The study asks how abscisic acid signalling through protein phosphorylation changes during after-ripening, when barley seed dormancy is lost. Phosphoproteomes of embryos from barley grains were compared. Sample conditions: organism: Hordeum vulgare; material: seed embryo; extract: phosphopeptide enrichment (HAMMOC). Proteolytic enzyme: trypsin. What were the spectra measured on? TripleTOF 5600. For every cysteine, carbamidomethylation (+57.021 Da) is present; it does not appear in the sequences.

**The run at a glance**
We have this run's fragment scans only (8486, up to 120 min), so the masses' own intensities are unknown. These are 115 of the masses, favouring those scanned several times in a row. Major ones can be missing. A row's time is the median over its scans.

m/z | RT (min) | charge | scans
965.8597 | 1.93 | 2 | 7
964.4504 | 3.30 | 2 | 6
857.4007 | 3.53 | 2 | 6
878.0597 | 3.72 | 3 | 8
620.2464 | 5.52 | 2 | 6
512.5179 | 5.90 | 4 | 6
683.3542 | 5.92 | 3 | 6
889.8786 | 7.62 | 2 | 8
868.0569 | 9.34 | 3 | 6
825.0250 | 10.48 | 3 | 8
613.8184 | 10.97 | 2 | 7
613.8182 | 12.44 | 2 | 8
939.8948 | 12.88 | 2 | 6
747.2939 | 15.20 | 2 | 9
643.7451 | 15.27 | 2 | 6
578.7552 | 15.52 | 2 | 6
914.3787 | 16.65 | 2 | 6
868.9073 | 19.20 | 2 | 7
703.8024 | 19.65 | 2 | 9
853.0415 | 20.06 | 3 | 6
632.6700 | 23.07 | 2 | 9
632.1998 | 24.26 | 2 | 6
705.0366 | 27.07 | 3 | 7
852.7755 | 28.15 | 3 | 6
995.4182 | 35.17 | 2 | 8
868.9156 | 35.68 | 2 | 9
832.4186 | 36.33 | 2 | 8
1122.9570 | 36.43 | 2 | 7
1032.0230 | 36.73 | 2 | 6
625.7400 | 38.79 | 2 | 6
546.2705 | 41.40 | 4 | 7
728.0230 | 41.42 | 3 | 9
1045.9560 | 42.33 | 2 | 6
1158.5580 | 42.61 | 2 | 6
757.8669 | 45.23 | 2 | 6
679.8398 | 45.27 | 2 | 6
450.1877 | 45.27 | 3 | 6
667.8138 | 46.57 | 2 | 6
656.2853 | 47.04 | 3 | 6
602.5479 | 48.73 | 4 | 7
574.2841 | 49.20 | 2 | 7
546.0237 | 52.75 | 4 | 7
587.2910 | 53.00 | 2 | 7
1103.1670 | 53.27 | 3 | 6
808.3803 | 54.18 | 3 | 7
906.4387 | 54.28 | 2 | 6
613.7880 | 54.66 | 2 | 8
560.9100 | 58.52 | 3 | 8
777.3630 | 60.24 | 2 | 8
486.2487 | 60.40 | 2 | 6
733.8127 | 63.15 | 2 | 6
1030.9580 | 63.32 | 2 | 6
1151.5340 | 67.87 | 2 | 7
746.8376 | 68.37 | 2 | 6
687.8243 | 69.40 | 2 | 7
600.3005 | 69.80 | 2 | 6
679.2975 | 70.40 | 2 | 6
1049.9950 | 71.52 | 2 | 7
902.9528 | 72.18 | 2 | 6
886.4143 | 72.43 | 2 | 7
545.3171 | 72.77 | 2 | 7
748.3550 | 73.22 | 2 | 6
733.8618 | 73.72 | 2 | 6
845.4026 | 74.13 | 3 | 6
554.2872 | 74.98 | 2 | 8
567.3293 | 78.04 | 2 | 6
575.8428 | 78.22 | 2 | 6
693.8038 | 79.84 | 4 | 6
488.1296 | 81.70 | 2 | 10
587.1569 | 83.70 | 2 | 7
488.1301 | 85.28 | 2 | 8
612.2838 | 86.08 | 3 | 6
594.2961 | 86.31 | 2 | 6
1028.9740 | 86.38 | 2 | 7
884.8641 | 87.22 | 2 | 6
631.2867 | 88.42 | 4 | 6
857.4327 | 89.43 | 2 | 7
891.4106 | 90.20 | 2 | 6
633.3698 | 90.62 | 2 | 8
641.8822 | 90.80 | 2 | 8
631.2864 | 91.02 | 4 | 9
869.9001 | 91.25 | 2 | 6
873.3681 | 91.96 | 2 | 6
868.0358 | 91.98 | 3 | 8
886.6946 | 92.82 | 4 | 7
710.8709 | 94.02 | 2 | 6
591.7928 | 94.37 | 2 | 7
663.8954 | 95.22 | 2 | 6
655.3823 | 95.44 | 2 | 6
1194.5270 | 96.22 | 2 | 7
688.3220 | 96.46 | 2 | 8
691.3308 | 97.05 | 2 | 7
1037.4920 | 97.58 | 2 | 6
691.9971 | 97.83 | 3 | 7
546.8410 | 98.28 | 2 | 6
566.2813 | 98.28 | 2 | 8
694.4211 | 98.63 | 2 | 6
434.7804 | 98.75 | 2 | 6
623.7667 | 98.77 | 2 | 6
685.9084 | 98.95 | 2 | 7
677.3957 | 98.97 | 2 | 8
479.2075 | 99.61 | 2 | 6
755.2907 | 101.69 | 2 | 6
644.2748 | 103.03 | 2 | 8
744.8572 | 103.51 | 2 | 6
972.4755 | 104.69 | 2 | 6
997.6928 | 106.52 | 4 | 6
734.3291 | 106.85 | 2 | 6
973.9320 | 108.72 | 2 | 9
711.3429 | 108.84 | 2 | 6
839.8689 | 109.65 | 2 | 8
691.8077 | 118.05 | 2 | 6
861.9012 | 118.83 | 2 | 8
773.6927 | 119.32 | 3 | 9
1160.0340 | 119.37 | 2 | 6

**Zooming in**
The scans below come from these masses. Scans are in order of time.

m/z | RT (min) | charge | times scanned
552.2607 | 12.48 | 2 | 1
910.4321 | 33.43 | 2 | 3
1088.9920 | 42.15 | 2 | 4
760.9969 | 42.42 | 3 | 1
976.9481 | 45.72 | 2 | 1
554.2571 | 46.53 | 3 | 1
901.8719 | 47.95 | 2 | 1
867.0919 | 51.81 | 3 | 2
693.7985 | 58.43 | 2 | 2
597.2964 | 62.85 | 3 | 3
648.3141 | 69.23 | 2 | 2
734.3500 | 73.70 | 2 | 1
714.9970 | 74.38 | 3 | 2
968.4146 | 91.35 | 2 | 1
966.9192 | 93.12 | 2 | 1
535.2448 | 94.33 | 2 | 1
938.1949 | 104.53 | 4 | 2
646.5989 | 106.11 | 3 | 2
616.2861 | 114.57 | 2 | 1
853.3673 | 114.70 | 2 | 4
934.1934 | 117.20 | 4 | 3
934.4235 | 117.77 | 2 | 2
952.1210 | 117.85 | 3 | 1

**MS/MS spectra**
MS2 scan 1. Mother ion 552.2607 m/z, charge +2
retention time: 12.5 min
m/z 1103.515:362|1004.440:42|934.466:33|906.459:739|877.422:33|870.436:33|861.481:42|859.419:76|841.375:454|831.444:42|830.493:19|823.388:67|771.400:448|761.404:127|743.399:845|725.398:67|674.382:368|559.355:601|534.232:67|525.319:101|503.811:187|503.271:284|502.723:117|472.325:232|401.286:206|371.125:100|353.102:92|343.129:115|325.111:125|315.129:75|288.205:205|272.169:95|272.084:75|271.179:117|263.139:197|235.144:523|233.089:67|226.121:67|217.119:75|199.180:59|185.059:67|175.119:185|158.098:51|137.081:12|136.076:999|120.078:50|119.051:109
Explained peaks:
| m/z | ion |
|---|---|
| 175.119 | y1 |
| 288.205 | y2 |
| 401.286 | y3 |
| 472.325 | y4 |
| 559.355 | y5 |
| 674.382 | y6 |
| 841.375 | y7 |
| 1004.440 | y8 |
| 502.723 | y8²⁺ |
| 263.139 | b2 |
| 271.179 | y2-NH3 |
| 743.399 | y7-H3PO4 |
| 906.459 | y8-H3PO4 |
| 235.144 | a2 |
| 503.271 | p-H3PO4²⁺ |
| 1103.515 | p |
| 136.076 | imm(Y) |
| 137.081 | imm(Y) 13C |
Top candidate: VYS(ph)DSALIR
Conf.: 0.99

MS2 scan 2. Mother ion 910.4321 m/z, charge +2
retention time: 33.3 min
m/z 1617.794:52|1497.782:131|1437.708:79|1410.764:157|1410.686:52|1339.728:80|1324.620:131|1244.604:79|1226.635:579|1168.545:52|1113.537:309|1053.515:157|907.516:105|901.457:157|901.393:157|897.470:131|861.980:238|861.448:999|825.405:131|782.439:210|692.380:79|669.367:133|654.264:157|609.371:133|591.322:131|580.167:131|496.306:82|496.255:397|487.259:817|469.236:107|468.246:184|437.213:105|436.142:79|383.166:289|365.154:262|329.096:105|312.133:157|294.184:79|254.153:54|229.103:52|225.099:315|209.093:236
Explained peaks:
| m/z | ion |
|---|---|
| 487.259 | y5 |
| 654.264 | y6 |
| 1324.620 | y12 |
| 1437.708 | y13 |
| 225.099 | b2 |
| 312.133 | b3 |
| 383.166 | b4 |
| 496.255 | b5 |
| 825.405 | b8 |
| 1053.515 | b10 |
| 669.367 | y7-H3PO4 |
| 782.439 | y8-H3PO4 |
| 897.470 | y9-H3PO4 |
| 1113.537 | y11-H3PO4 |
| 1226.635 | y12-H3PO4 |
| 1339.728 | y13-H3PO4 |
| 1410.764 | y14-H3PO4 |
| 1497.782 | y15-H3PO4 |
| 365.154 | b4-H2O |
| 591.322 | b6-H2O |
| 692.380 | b7-H2O |
| 861.448 | p-H3PO4²⁺ |
Top candidate: SHSAILTDDIIS(ph)PSAGR
Conf.: 0.98

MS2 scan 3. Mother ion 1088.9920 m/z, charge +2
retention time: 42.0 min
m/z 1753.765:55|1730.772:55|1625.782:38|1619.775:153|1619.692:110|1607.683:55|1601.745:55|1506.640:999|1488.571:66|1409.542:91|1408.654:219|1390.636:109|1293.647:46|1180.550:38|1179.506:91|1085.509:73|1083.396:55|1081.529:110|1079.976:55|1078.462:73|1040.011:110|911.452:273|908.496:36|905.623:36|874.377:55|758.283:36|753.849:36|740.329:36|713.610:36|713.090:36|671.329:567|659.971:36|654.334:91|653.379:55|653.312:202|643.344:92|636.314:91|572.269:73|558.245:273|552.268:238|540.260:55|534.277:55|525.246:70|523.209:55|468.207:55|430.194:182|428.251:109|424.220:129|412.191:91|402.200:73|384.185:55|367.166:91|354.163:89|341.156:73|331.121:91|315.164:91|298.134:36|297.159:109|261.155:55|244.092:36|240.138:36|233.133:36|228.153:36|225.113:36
Explained peaks:
| m/z | ion |
|---|---|
| 261.155 | y2 |
| 424.220 | y3 |
| 552.268 | y4 |
| 911.452 | y7 |
| 1078.462 | y8 |
| 1179.506 | y9 |
| 1506.640 | y12 |
| 244.092 | b3 |
| 331.121 | b4 |
| 430.194 | b5 |
| 558.245 | b6 |
| 671.329 | b7 |
| 1753.765 | b16 |
| 1408.654 | y12-H3PO4 |
| 1601.745 | y13-H2O |
| 1730.772 | y14-NH3 |
| 412.191 | b5-H2O |
| 653.312 | b7-H2O |
| 1081.529 | b11-H2O |
| 1607.683 | b15-H2O |
| 402.200 | a5 |
| 1040.011 | p-H3PO4²⁺ |
| 1079.976 | p-H2O²⁺ |
| 315.164 | SVQ internal |
| 428.251 | SVQL internal |
Top candidate: AGDSVQLPTETS(ph)PYVQYNK
Conf.: 0.98

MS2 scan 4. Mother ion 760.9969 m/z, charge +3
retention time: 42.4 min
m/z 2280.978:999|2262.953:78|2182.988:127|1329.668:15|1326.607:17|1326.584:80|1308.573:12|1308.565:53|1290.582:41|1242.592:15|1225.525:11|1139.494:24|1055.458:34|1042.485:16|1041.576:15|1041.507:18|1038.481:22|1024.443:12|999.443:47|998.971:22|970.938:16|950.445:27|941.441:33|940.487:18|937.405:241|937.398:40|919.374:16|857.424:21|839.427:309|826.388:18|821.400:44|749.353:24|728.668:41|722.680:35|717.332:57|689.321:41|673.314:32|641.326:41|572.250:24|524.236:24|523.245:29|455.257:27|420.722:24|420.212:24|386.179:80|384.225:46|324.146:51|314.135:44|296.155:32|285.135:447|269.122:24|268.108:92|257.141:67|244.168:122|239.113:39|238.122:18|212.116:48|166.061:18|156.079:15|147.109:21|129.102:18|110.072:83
Explained peaks:
| m/z | ion |
|---|---|
| 244.168 | y2 |
| 937.405 | y9 |
| 1139.494 | y11 |
| 285.135 | b2 |
| 386.179 | b3 |
| 523.245 | b4 |
| 717.332 | b6 |
| 1055.458 | b9 |
| 129.102 | y1-H2O |
| 384.225 | y4-H3PO4 |
| 455.257 | y5-H3PO4 |
| 641.326 | y7-H3PO4 |
| 839.427 | y9-H3PO4 |
| 919.374 | y9-H2O |
| 420.212 | y9-H3PO4²⁺ |
| 940.487 | y10-H3PO4 |
| 1041.507 | y11-H3PO4 |
| 1242.592 | y13-H3PO4 |
| 1225.525 | b11-H2O |
| 1326.584 | b12-H2O |
| 257.141 | a2 |
| 2280.978 | p |
| 239.113 | HT internal |
| 110.072 | imm(H) |
Top candidate: FHTHGHHSNSTTPTGEAAS(ph)PK
Conf.: 0.99

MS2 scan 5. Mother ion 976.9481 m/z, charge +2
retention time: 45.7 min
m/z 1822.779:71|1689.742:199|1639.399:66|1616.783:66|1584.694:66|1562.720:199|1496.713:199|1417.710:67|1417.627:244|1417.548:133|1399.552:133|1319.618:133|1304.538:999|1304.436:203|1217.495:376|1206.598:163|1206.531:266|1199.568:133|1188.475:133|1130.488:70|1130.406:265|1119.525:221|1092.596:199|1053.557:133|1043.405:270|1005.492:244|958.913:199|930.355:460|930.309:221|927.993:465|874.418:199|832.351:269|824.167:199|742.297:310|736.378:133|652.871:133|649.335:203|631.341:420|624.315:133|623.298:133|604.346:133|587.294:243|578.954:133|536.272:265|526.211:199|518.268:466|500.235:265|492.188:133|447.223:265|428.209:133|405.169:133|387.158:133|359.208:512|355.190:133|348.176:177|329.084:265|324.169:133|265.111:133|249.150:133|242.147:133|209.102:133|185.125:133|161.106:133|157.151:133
Explained peaks:
| m/z | ion |
|---|---|
| 359.208 | y3 |
| 526.211 | y4 |
| 930.355 | y8 |
| 1130.488 | y10 |
| 1217.495 | y11 |
| 1304.538 | y12 |
| 1417.627 | y13 |
| 536.272 | b5 |
| 736.378 | b7 |
| 1119.525 | y11-H3PO4 |
| 1319.618 | y13-H3PO4 |
| 832.351 | y15-H2O²⁺ |
| 518.268 | b5-H2O |
| 631.341 | b6-H2O |
| 1496.713 | b15-H3PO4 |
Top candidate: AISTYLSSSLSTSES(ph)PSR
Conf.: 0.80
Runners-up: AISTYLSSSLSTS(ph)ESPSR - 0.05; another sequence or form - 0.15
These differ only in where the modification sits.

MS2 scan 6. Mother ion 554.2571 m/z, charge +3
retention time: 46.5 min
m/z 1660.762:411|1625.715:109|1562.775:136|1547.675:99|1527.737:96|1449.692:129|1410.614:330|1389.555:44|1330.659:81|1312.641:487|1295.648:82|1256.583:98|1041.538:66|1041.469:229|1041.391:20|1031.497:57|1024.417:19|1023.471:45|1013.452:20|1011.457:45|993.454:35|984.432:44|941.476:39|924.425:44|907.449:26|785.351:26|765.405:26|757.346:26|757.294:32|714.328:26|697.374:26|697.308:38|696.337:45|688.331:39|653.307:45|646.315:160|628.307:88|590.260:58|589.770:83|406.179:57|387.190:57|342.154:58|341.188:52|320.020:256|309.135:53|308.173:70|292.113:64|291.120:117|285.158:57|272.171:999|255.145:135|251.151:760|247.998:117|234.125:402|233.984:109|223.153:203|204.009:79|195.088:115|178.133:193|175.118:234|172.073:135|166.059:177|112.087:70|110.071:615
Explained peaks:
| m/z | ion |
|---|---|
| 175.118 | y1 |
| 272.171 | y2 |
| 406.179 | y6²⁺ |
| 1410.614 | y12 |
| 1547.675 | y13 |
| 251.151 | b2 |
| 308.173 | b3 |
| 255.145 | y2-NH3 |
| 341.188 | y3-H3PO4 |
| 628.307 | y11-H3PO4²⁺ |
| 1312.641 | y12-H3PO4 |
| 697.308 | y12-NH3²⁺ |
| 1449.692 | y13-H3PO4 |
| 646.315 | b12-H3PO4²⁺ |
| 223.153 | a2 |
| 1660.762 | p |
| 172.073 | GN internal |
| 195.088 | HG internal |
| 285.158 | GNL internal |
| 110.071 | imm(H) |
| 112.087 | imm(R-NH3) |
Top candidate: LHGNLSNNSERS(ph)PR
Conf.: 0.60
Runners-up: another sequence or form - 0.40

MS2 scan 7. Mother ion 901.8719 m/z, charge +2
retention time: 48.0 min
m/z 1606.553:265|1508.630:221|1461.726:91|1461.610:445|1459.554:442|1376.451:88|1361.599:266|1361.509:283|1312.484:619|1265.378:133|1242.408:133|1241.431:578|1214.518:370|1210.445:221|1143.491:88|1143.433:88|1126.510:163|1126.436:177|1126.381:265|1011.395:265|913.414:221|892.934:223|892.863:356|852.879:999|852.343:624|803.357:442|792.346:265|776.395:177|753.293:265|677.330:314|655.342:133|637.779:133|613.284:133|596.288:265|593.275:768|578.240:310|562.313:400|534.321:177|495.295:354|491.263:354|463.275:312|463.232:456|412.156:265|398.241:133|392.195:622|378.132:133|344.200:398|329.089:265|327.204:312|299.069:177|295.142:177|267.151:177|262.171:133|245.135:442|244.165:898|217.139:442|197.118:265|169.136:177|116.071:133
Explained peaks:
| m/z | ion |
|---|---|
| 244.165 | y2 |
| 593.275 | y5 |
| 753.293 | y6 |
| 1011.395 | y8 |
| 1126.436 | y9 |
| 1241.431 | y10 |
| 1312.484 | y11 |
| 1459.554 | y12 |
| 852.343 | y14²⁺ |
| 344.200 | b3 |
| 491.263 | b4 |
| 562.313 | b5 |
| 677.330 | b6 |
| 792.346 | b7 |
| 327.204 | y3-H3PO4 |
| 398.241 | y4-H3PO4 |
| 495.295 | y5-H3PO4 |
| 913.414 | y8-H3PO4 |
| 1143.491 | y10-H3PO4 |
| 1214.518 | y11-H3PO4 |
| 1361.599 | y12-H3PO4 |
| 1508.630 | y13-H3PO4 |
| 803.357 | y14-H3PO4²⁺ |
| 1461.610 | b13-H3PO4 |
| 169.136 | a2 |
| 463.275 | a4 |
| 852.879 | p-H3PO4²⁺ |
| 892.863 | p-H2O²⁺ |
Top candidate: VPFFADDEECPAT(ph)PK
Conf.: 0.99

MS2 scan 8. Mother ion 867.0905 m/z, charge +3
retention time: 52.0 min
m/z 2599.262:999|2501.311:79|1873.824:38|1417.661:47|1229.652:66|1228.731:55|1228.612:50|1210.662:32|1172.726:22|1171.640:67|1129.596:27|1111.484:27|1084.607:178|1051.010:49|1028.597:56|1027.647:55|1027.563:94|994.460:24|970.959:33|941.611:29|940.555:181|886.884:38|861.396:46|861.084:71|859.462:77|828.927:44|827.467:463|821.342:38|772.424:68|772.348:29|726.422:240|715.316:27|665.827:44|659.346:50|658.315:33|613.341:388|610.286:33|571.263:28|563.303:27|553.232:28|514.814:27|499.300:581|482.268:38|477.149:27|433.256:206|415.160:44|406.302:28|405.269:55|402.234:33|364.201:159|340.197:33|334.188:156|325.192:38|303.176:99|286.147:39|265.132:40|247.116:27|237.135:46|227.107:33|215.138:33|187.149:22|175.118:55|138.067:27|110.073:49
Explained peaks:
| m/z | ion |
|---|---|
| 175.118 | y1 |
| 303.176 | y2 |
| 499.300 | y4 |
| 613.341 | y5 |
| 726.422 | y6 |
| 827.467 | y7 |
| 940.555 | y8 |
| 1084.607 | y10 |
| 1171.640 | y11 |
| 970.959 | y20²⁺ |
| 334.188 | b3 |
| 433.256 | b4 |
| 659.346 | b6 |
| 772.424 | b7 |
| 859.462 | b8 |
| 886.884 | b19²⁺ |
| 1873.824 | b20 |
| 286.147 | y2-NH3 |
| 482.268 | y4-NH3 |
| 1210.662 | y12-H2O |
| 665.827 | b15-H3PO4²⁺ |
| 1417.661 | b16-H3PO4 |
| 821.342 | b18-H2O²⁺ |
| 861.084 | p-H2O³⁺ |
| 215.138 | LT internal |
| 237.135 | VH internal |
| 110.073 | imm(H) |
Top candidate: PVHVPELSSGGSGS(ph)GSGSLTLNPVQR
Conf.: 0.35
Runners-up: PVHVPELSSGGS(ph)GSGSGSLTLNPVQR - 0.35; PVHVPELSS(ph)GGSGSGSGSLTLNPVQR - 0.25
These differ only in where the modification sits.

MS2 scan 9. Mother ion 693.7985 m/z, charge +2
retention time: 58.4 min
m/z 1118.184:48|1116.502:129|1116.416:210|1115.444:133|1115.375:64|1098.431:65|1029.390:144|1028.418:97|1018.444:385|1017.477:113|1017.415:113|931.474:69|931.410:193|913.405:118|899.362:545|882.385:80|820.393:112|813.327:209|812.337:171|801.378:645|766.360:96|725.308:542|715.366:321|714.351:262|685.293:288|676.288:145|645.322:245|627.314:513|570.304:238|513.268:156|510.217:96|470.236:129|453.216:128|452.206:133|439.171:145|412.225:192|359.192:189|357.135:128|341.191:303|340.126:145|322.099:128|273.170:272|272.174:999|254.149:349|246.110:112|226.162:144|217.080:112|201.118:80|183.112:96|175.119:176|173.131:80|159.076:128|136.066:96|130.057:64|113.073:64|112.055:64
Explained peaks:
| m/z | ion |
|---|---|
| 175.119 | y1 |
| 272.174 | y2 |
| 439.171 | y3 |
| 510.217 | y4 |
| 725.308 | y7 |
| 812.337 | y8 |
| 899.362 | y9 |
| 1028.418 | y10 |
| 159.076 | b2 |
| 359.192 | b4 |
| 1115.444 | b12 |
| 341.191 | y3-H3PO4 |
| 412.225 | y4-H3PO4 |
| 513.268 | y5-H3PO4 |
| 570.304 | y6-H3PO4 |
| 627.314 | y7-H3PO4 |
| 714.351 | y8-H3PO4 |
| 801.378 | y9-H3PO4 |
| 1017.477 | y11-H3PO4 |
| 1098.431 | y11-NH3 |
| 254.149 | b3-H2O |
| 470.236 | b5-H2O |
| 685.293 | p-NH3²⁺ |
Top candidate: GTLSESSGGTAS(ph)PR
Conf.: 0.99

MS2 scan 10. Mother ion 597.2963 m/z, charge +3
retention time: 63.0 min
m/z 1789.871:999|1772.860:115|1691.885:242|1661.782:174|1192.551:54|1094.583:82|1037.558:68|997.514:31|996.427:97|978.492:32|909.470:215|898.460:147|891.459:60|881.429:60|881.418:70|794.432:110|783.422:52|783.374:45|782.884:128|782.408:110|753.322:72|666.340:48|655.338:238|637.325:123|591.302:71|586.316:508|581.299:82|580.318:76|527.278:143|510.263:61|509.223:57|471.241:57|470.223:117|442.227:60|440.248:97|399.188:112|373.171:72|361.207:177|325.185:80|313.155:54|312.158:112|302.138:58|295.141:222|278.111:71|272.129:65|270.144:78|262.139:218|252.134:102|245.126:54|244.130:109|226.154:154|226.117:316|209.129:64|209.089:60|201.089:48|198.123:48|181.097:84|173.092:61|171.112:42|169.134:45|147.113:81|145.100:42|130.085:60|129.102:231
Explained peaks:
| m/z | ion |
|---|---|
| 147.113 | y1 |
| 262.139 | y2 |
| 361.207 | y3 |
| 586.316 | y5 |
| 753.322 | y6 |
| 881.418 | y7 |
| 996.427 | y8 |
| 1192.551 | y10 |
| 1661.782 | y15 |
| 226.154 | b2 |
| 527.278 | b5 |
| 794.432 | b8 |
| 909.470 | b9 |
| 1037.558 | b10 |
| 129.102 | y1-H2O |
| 130.085 | y1-NH3 |
| 244.130 | y2-H2O |
| 655.338 | y6-H3PO4 |
| 783.422 | y7-H3PO4 |
| 898.460 | y8-H3PO4 |
| 997.514 | y9-H3PO4 |
| 1094.583 | y10-H3PO4 |
| 782.408 | y15-H3PO4²⁺ |
| 209.129 | b2-NH3 |
| 510.263 | b5-NH3 |
| 580.318 | b6-H2O |
| 581.299 | b6-NH3 |
| 891.459 | b9-H2O |
| 666.340 | b13-H3PO4²⁺ |
| 591.302 | p-H2O³⁺ |
| 1789.871 | p |
| 173.092 | TA internal |
| 198.123 | PQ-CO internal |
| 226.117 | PQ internal |
| 252.134 | PTA-H2O internal |
| 270.144 | PTA internal |
| 325.185 | PQV internal |
| 373.171 | TAEA internal |
| 399.188 | PTAE internal |
| 440.248 | PVDK internal |
| 470.223 | PTAEA internal |
Top candidate: KPTAEAPVDKS(ph)PQVDK
Conf.: 0.99

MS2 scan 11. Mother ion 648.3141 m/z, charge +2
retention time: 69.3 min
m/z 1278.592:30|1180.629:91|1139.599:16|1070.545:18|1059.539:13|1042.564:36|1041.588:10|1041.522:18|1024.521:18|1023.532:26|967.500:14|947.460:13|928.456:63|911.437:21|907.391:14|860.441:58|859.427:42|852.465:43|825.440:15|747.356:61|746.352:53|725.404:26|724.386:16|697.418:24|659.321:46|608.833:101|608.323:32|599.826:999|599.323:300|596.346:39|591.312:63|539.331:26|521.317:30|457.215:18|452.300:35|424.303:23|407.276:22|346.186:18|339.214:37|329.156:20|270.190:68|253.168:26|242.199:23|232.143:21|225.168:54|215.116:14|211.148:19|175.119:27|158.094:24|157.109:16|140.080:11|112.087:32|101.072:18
Explained peaks:
| m/z | ion |
|---|---|
| 175.119 | y1 |
| 232.143 | y2 |
| 346.186 | y3 |
| 659.321 | y6 |
| 746.352 | y7 |
| 859.427 | y8 |
| 270.190 | b2 |
| 157.109 | y1-H2O |
| 158.094 | y1-NH3 |
| 215.116 | y2-NH3 |
| 329.156 | y3-NH3 |
| 457.215 | y4-NH3 |
| 928.456 | y9-H3PO4 |
| 253.168 | b2-NH3 |
| 339.214 | b3-H3PO4 |
| 452.300 | b4-H3PO4 |
| 539.331 | b5-H3PO4 |
| 596.346 | b6-H3PO4 |
| 852.465 | b8-H3PO4 |
| 1023.532 | b10-H3PO4 |
| 242.199 | a2 |
| 599.323 | p-H3PO4²⁺ |
| 101.072 | imm(Q) |
| 112.087 | imm(R-NH3) |
Top candidate: RLS(ph)ISGQQNGR
Conf.: 0.99

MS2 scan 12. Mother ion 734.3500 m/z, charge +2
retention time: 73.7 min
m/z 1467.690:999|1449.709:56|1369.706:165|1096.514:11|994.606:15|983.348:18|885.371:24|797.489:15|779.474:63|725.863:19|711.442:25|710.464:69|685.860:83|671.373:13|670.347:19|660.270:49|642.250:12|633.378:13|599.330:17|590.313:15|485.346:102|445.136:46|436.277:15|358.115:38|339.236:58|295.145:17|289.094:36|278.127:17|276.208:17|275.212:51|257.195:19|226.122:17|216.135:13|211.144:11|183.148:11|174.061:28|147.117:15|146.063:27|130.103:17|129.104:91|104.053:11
Explained peaks:
| m/z | ion |
|---|---|
| 275.212 | y2 |
| 485.346 | y4 |
| 710.464 | y6 |
| 797.489 | y7 |
| 590.313 | y10²⁺ |
| 174.061 | b1 |
| 983.348 | b8 |
| 129.104 | y1-H2O |
| 779.474 | y7-H2O |
| 994.606 | y9-H2O |
| 445.136 | b4-H3PO4 |
| 660.270 | b6-H3PO4 |
| 885.371 | b8-H3PO4 |
| 146.063 | a1 |
| 1467.690 | p |
| 104.053 | imm(M) |
Top candidate: (ac)-MDS(ph)SKSPQPLKK
Conf.: 0.55
Runners-up: (ac)-MDSS(ph)KSPQPLKK - 0.30; (ac)-MDSSKS(ph)PQPLKK - 0.10
These differ only in where the modification sits.

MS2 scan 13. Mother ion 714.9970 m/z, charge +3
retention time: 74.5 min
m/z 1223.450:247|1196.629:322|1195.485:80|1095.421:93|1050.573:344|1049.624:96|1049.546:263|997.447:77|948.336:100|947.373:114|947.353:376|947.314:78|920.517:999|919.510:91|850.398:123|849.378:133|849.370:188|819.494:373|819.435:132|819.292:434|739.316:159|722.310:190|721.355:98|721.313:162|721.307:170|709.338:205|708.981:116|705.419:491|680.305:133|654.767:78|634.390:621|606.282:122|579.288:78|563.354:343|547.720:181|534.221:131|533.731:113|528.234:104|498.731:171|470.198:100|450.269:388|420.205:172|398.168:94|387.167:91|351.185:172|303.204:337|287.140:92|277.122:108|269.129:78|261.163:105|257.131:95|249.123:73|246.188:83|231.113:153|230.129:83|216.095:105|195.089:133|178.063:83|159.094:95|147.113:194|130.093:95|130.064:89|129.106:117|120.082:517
Explained peaks:
| m/z | ion |
|---|---|
| 147.113 | y1 |
| 303.204 | y3 |
| 450.269 | y4 |
| 563.354 | y5 |
| 634.390 | y6 |
| 705.419 | y7 |
| 920.517 | y9 |
| 1049.546 | y10 |
| 1196.629 | y11 |
| 195.089 | b2 |
| 351.185 | b3 |
| 819.292 | b6 |
| 947.353 | b7 |
| 547.720 | b8²⁺ |
| 1223.450 | b9 |
| 420.205 | b4-H3PO4 |
| 606.282 | b5-H3PO4 |
| 721.313 | b6-H3PO4 |
| 849.378 | b7-H3PO4 |
| 498.731 | b8-H3PO4²⁺ |
| 708.981 | p-H2O³⁺ |
| 216.095 | TN internal |
| 120.082 | imm(F) |
| 159.094 | imm(W) |
Top candidate: GHRS(ph)WDQFETNAALFGVK
Conf.: 0.99

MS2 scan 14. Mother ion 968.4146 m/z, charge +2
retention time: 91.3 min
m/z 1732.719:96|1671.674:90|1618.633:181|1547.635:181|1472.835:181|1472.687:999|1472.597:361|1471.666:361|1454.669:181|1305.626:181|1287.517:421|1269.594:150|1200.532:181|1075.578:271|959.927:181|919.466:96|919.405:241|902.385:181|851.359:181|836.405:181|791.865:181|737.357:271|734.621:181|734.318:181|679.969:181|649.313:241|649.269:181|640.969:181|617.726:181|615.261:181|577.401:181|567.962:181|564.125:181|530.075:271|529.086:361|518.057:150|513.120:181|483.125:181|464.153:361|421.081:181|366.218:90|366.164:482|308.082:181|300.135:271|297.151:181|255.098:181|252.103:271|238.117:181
Explained peaks:
| m/z | ion |
|---|---|
| 1472.687 | y13 |
| 836.405 | y15²⁺ |
| 464.153 | b4 |
| 1287.517 | b11 |
| 1547.635 | b13 |
| 1732.719 | b15 |
| 1454.669 | y13-H2O |
| 791.865 | y14-H2O²⁺ |
| 238.117 | b3-H3PO4 |
| 737.357 | PPQREE internal |
Top candidate: S(ph)PAQPPQREESPYANNA
Conf.: 0.90

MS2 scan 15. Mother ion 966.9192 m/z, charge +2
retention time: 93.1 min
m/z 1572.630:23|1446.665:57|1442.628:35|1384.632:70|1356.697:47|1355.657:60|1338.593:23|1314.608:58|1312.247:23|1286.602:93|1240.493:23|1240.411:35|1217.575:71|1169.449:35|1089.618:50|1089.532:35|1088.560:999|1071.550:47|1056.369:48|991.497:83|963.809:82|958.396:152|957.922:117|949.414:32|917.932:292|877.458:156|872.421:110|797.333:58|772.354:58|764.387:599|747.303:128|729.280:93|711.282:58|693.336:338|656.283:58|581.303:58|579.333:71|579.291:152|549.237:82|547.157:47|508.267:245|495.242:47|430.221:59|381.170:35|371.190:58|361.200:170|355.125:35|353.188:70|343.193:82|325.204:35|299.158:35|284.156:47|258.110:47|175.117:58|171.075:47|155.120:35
Explained peaks:
| m/z | ion |
|---|---|
| 175.117 | y1 |
| 361.200 | y2 |
| 508.267 | y3 |
| 693.336 | y5 |
| 764.387 | y6 |
| 877.458 | y7 |
| 991.497 | y8 |
| 1088.560 | y9 |
| 1384.632 | y11 |
| 549.237 | b5 |
| 1056.369 | b9 |
| 1169.449 | b10 |
| 1240.493 | b11 |
| 1572.630 | b14 |
| 1071.550 | y9-NH3 |
| 1286.602 | y11-H3PO4 |
| 1446.665 | y12-H3PO4 |
| 284.156 | b3-H2O |
| 371.190 | b4-H2O |
| 747.303 | b7-H3PO4 |
| 917.932 | p-H3PO4²⁺ |
| 957.922 | p-H2O²⁺ |
| 958.396 | p-NH3²⁺ |
| 581.303 | PNIANA internal |
Top candidate: LSTSCS(ph)EPNIANAFWR
Conf.: 0.90

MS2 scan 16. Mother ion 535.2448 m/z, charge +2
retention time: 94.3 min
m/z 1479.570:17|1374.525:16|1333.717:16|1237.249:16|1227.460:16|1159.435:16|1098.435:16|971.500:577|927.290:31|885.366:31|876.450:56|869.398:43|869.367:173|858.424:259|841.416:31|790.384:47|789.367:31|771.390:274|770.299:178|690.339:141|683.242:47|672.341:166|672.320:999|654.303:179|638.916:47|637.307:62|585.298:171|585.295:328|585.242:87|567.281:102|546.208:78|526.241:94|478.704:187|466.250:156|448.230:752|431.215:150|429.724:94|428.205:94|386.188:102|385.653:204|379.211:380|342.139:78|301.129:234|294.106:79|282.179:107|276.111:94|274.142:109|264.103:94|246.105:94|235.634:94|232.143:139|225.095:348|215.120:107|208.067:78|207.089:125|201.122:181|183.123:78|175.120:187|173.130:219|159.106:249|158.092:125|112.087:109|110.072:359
Explained peaks:
| m/z | ion |
|---|---|
| 175.120 | y1 |
| 232.143 | y2 |
| 379.211 | y3 |
| 546.208 | y4 |
| 342.139 | y5²⁺ |
| 770.299 | y6 |
| 385.653 | y6²⁺ |
| 869.367 | y7 |
| 478.704 | y8²⁺ |
| 201.122 | b2 |
| 158.092 | y1-NH3 |
| 448.230 | y4-H3PO4 |
| 585.295 | y5-H3PO4 |
| 672.320 | y6-H3PO4 |
| 771.390 | y7-H3PO4 |
| 858.424 | y8-H3PO4 |
| 282.179 | b3-H2O |
| 173.130 | a2 |
| 526.241 | p-H2O²⁺ |
| 274.142 | SVS internal |
| 110.072 | imm(H) |
| 112.087 | imm(R-NH3) |
Top candidate: LSVSHS(ph)FGR
Conf.: 0.99

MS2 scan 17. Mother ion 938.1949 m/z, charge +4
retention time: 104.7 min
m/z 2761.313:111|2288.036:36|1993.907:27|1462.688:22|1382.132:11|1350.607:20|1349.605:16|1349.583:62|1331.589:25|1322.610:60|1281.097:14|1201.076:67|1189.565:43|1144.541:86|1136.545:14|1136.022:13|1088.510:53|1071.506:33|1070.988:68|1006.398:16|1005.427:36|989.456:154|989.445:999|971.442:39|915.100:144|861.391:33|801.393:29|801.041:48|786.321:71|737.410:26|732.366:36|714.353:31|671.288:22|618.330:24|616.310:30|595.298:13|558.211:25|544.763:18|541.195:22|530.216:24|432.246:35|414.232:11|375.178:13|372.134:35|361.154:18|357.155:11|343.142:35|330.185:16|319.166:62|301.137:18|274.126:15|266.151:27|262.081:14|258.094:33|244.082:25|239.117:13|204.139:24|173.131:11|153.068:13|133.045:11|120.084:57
Explained peaks:
| m/z | ion |
|---|---|
| 319.166 | y3 |
| 432.246 | y4 |
| 618.330 | y5 |
| 732.366 | y6 |
| 989.456 | y8 |
| 1088.510 | y9 |
| 544.763 | y9²⁺ |
| 1189.565 | y10 |
| 595.298 | y10²⁺ |
| 1349.605 | y11 |
| 1462.688 | y12 |
| 239.117 | b2 |
| 1993.907 | b20 |
| 1070.988 | b21²⁺ |
| 714.353 | b21³⁺ |
| 2288.036 | b22 |
| 1144.541 | b22²⁺ |
| 1201.076 | b23²⁺ |
| 1281.097 | b24²⁺ |
| 2761.313 | b26 |
| 414.232 | y4-H2O |
| 971.442 | y8-H2O |
| 1071.506 | y9-NH3 |
| 1331.589 | y11-H2O |
| 1136.022 | b22-NH3²⁺ |
| 1322.610 | b25-H2O²⁺ |
| 343.142 | CTV-H2O internal |
| 361.154 | CTV internal |
| 372.134 | PCN internal |
| 558.211 | PCNW internal |
| 786.321 | PCNWLD internal |
| 133.045 | imm(C(cam)) |
| 1350.607 | y11 13C |
Top candidate: HTKPGILSM(ox)ANAGPNTN(deam)GSQFFICTVPCNWLDGK
Conf.: 0.55
Runners-up: HTKPGILSM(ox)ANAGPN(deam)TNGSQFFICTVPCNWLDGK - 0.10; HTKPGILSM(ox)AN(deam)AGPNTNGSQFFICTVPCNWLDGK - 0.10; HTKPGILSM(ox)ANAGPNTNGSQ(deam)FFICTVPCNWLDGK - 0.05; another sequence or form - 0.20
These differ only in where the modification sits.

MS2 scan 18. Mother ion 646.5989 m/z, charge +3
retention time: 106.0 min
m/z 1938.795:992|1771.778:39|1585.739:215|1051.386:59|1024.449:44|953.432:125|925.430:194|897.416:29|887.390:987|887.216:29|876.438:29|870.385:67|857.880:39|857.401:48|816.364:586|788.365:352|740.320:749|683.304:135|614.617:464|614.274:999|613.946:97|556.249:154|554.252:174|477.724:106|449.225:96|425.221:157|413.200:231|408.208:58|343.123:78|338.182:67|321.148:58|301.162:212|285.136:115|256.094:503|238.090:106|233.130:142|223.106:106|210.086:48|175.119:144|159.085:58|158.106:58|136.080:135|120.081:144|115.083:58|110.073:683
Explained peaks:
| m/z | ion |
|---|---|
| 175.119 | y1 |
| 338.182 | y2 |
| 425.221 | y3 |
| 554.252 | y4 |
| 683.304 | y5 |
| 740.320 | y6 |
| 887.390 | y7 |
| 1024.449 | y8 |
| 857.401 | y14²⁺ |
| 1051.386 | b9 |
| 256.094 | b3-H3PO4 |
| 343.123 | b4-H3PO4 |
| 556.249 | b6-H3PO4 |
| 816.364 | b8-H3PO4 |
| 953.432 | b9-H3PO4 |
| 613.946 | p-H3PO4³⁺ |
| 285.136 | HF internal |
| 301.162 | SGR internal |
| 110.073 | imm(H) |
| 120.081 | imm(F) |
Top candidate: S(ph)GESGRPYHFGEESYR
Conf.: 0.90
Runners-up: SGES(ph)GRPYHFGEESYR - 0.10
These differ only in where the modification sits.

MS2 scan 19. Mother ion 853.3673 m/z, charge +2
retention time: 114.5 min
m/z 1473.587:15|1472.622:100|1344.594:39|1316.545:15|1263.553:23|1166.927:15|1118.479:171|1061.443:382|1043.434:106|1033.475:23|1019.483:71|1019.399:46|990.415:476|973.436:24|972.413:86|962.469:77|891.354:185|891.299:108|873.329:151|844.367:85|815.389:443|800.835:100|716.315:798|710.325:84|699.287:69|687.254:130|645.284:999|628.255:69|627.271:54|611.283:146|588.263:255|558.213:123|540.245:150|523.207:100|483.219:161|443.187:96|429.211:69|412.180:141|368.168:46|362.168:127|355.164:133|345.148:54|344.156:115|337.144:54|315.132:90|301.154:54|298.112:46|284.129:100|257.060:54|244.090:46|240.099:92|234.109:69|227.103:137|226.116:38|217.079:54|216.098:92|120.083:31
Explained peaks:
| m/z | ion |
|---|---|
| 234.109 | y2 |
| 362.168 | y3 |
| 588.263 | y5 |
| 645.284 | y6 |
| 716.315 | y7 |
| 815.389 | y8 |
| 962.469 | y9 |
| 1019.483 | y10 |
| 1263.553 | y12 |
| 315.132 | b3 |
| 443.187 | b4 |
| 558.213 | b5 |
| 687.254 | b6 |
| 891.354 | b8 |
| 990.415 | b9 |
| 1061.443 | b10 |
| 1118.479 | b11 |
| 1344.594 | b13 |
| 1472.622 | b14 |
| 216.098 | y2-H2O |
| 217.079 | y2-NH3 |
| 344.156 | y3-H2O |
| 627.271 | y6-H2O |
| 628.255 | y6-NH3 |
| 699.287 | y7-NH3 |
| 873.329 | b8-H2O |
| 972.413 | b9-H2O |
| 1043.434 | b10-H2O |
| 844.367 | p-H2O²⁺ |
| 227.103 | PE internal |
| 355.164 | PEQ internal |
| 412.180 | GPEQ internal |
| 483.219 | PEQQ internal |
| 120.083 | imm(F) |
Top candidate: AQDQDEGFVAGPEQQS
Conf.: 0.99

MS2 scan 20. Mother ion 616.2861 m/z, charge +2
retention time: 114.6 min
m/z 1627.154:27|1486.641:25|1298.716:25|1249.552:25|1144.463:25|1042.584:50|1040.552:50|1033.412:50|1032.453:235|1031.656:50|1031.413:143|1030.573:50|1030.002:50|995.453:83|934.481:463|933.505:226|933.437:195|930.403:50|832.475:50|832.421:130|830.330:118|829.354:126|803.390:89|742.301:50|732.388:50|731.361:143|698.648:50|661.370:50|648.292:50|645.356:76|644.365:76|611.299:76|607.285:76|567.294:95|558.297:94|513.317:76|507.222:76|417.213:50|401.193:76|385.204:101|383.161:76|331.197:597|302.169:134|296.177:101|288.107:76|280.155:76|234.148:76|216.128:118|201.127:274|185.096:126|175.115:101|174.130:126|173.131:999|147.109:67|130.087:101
Explained peaks:
| m/z | ion |
|---|---|
| 234.148 | y2 |
| 331.197 | y3 |
| 829.354 | y7 |
| 930.403 | y8 |
| 201.127 | b2 |
| 302.169 | b3 |
| 130.087 | y1-NH3 |
| 832.421 | y8-H3PO4 |
| 507.222 | y9-H2O²⁺ |
| 385.204 | b4-H2O |
| 803.390 | b8-H3PO4 |
| 173.131 | a2 |
| 567.294 | p-H3PO4²⁺ |
| 607.285 | p-H2O²⁺ |
Top candidate: TVTTSMS(ph)LPSK
Conf.: 0.55
Runners-up: TVTTS(ph)MSLPSK - 0.40
These differ only in where the modification sits.

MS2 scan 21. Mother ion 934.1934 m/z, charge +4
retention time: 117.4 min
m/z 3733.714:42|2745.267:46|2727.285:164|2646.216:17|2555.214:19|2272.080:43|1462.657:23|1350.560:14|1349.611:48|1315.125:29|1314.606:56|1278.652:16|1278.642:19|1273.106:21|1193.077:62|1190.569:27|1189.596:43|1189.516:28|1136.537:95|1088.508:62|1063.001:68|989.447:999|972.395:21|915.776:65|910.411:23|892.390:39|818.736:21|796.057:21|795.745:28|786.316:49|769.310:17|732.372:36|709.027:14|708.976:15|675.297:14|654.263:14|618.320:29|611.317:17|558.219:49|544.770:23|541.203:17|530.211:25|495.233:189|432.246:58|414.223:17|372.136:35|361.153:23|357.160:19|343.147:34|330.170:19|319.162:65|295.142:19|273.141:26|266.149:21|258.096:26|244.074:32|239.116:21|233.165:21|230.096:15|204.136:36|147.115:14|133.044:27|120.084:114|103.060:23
Explained peaks:
| m/z | ion |
|---|---|
| 147.115 | y1 |
| 204.136 | y2 |
| 319.162 | y3 |
| 432.246 | y4 |
| 618.320 | y5 |
| 732.372 | y6 |
| 892.390 | y7 |
| 989.447 | y8 |
| 495.233 | y8²⁺ |
| 1088.508 | y9 |
| 544.770 | y9²⁺ |
| 1349.611 | y11 |
| 675.297 | y11²⁺ |
| 1462.657 | y12 |
| 239.116 | b2 |
| 611.317 | b12²⁺ |
| 1278.652 | b13 |
| 1063.001 | b21²⁺ |
| 2272.080 | b22 |
| 1136.537 | b22²⁺ |
| 1193.077 | b23²⁺ |
| 1273.106 | b24²⁺ |
| 2646.216 | b25 |
| 2745.267 | b26 |
| 915.776 | b26³⁺ |
| 1314.606 | b25-H2O²⁺ |
| 1315.125 | b25-NH3²⁺ |
| 2727.285 | b26-H2O |
| 295.142 | FF internal |
| 357.160 | VPC internal |
| 361.153 | CTV internal |
| 786.316 | PCNWLD internal |
| 120.084 | imm(F) |
Top candidate: HTKPGILSMANAGPNTN(deam)GSQFFICTVPCNWLDGK
Conf.: 0.70
Runners-up: HTKPGILSMANAGPN(deam)TNGSQFFICTVPCNWLDGK - 0.10; HTKPGILSMANAGPNTNGSQ(deam)FFICTVPCNWLDGK - 0.05
These differ only in where the modification sits.

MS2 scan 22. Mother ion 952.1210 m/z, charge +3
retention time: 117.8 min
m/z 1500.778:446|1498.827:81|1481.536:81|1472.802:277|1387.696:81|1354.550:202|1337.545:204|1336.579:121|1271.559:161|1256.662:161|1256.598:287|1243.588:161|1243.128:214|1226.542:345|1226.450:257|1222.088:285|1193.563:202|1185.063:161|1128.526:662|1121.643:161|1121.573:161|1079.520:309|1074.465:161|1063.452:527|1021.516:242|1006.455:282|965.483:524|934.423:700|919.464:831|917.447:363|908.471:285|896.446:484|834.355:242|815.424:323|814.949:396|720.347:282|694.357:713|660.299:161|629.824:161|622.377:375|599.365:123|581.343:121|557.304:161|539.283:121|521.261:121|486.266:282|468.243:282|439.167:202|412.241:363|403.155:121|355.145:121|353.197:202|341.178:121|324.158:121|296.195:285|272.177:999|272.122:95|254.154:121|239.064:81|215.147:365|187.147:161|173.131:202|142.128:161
Explained peaks:
| m/z | ion |
|---|---|
| 272.177 | y2 |
| 439.167 | y3 |
| 720.347 | y6 |
| 1006.455 | y9 |
| 1063.452 | y10 |
| 1226.542 | y11 |
| 1128.526 | y20²⁺ |
| 1185.063 | y21²⁺ |
| 1121.573 | b11 |
| 629.824 | b12²⁺ |
| 1387.696 | b13 |
| 694.357 | b13²⁺ |
| 1500.778 | b14 |
| 896.446 | b16²⁺ |
| 622.377 | y6-H3PO4 |
| 908.471 | y9-H3PO4 |
| 965.483 | y10-H3PO4 |
| 1256.598 | y12-H3PO4 |
| 1336.579 | y12-H2O |
| 1337.545 | y12-NH3 |
| 1079.520 | y20-H3PO4²⁺ |
| 1193.563 | y22-H3PO4²⁺ |
| 1222.088 | y23-H3PO4²⁺ |
| 296.195 | b3-H2O |
| 468.243 | b5-H2O |
| 1243.128 | b24-H3PO4²⁺ |
| 187.147 | a2 |
| 919.464 | p-H3PO4³⁺ |
Top candidate: LTVGDIASHVQHEIQYGGDNPLAS(ph)PR
Conf.: 0.99

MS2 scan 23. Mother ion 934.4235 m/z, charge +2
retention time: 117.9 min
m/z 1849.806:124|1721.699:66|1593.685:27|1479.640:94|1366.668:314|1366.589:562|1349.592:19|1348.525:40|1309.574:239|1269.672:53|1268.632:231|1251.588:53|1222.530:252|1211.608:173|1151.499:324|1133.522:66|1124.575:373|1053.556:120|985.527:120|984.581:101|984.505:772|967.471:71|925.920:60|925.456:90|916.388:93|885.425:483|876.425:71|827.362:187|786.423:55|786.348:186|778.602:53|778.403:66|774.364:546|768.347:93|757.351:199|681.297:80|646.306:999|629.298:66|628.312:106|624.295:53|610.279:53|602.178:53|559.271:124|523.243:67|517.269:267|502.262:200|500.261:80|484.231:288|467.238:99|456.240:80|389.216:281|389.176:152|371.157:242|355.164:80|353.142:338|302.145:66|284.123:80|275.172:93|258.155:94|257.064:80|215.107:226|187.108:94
Explained peaks:
| m/z | ion |
|---|---|
| 275.172 | y2 |
| 389.216 | y3 |
| 517.269 | y4 |
| 774.364 | y6 |
| 984.505 | y8 |
| 1151.499 | y9 |
| 1309.574 | y11 |
| 1366.589 | y12 |
| 827.362 | y15²⁺ |
| 559.271 | b6 |
| 646.306 | b7 |
| 1222.530 | b12 |
| 1479.640 | b14 |
| 1593.685 | b15 |
| 628.312 | y5-H2O |
| 629.298 | y5-NH3 |
| 757.351 | y6-NH3 |
| 967.471 | y8-NH3 |
| 1211.608 | y11-H3PO4 |
| 1268.632 | y12-H3PO4 |
| 1349.592 | y12-NH3 |
| 778.403 | y15-H3PO4²⁺ |
| 284.123 | b3-H2O |
| 371.157 | b4-H2O |
| 484.231 | b5-H2O |
| 786.348 | b9-H3PO4 |
| 1124.575 | b12-H3PO4 |
| 187.108 | a2 |
| 885.425 | p-H3PO4²⁺ |
| 925.920 | p-NH3²⁺ |
Top candidate: DVSSLGSAS(ph)PLQEQNQK
Conf.: 0.99

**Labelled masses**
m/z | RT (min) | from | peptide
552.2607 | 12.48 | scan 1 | VYS(ph)DSALIR
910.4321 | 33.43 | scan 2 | SHSAILTDDIIS(ph)PSAGR
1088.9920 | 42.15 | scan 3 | AGDSVQLPTETS(ph)PYVQYNK
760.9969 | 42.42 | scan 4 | FHTHGHHSNSTTPTGEAAS(ph)PK
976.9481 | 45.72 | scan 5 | AISTYLSSSLSTSES(ph)PSR (site uncertain)
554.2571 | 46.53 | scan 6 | LHGNLSNNSERS(ph)PR (uncertain)
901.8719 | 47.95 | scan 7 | VPFFADDEECPAT(ph)PK
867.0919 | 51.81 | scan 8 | PVHVPELSSGGSGS(ph)GSGSLTLNPVQR (site uncertain)
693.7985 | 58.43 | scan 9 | GTLSESSGGTAS(ph)PR
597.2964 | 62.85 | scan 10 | KPTAEAPVDKS(ph)PQVDK
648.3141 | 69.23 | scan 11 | RLS(ph)ISGQQNGR
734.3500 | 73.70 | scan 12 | (ac)-MDS(ph)SKSPQPLKK (site uncertain)
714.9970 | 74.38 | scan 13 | GHRS(ph)WDQFETNAALFGVK
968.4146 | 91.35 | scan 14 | S(ph)PAQPPQREESPYANNA
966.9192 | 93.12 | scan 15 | LSTSCS(ph)EPNIANAFWR
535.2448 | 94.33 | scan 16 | LSVSHS(ph)FGR
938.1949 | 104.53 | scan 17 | HTKPGILSM(ox)ANAGPNTN(deam)GSQFFICTVPCNWLDGK (site uncertain)
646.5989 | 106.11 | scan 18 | S(ph)GESGRPYHFGEESYR (site uncertain)
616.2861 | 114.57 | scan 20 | TVTTSMS(ph)LPSK (site uncertain)
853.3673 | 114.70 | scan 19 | AQDQDEGFVAGPEQQS
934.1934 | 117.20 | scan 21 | HTKPGILSMANAGPNTN(deam)GSQFFICTVPCNWLDGK (site uncertain)
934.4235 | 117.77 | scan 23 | DVSSLGSAS(ph)PLQEQNQK
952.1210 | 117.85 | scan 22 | LTVGDIASHVQHEIQYGGDNPLAS(ph)PR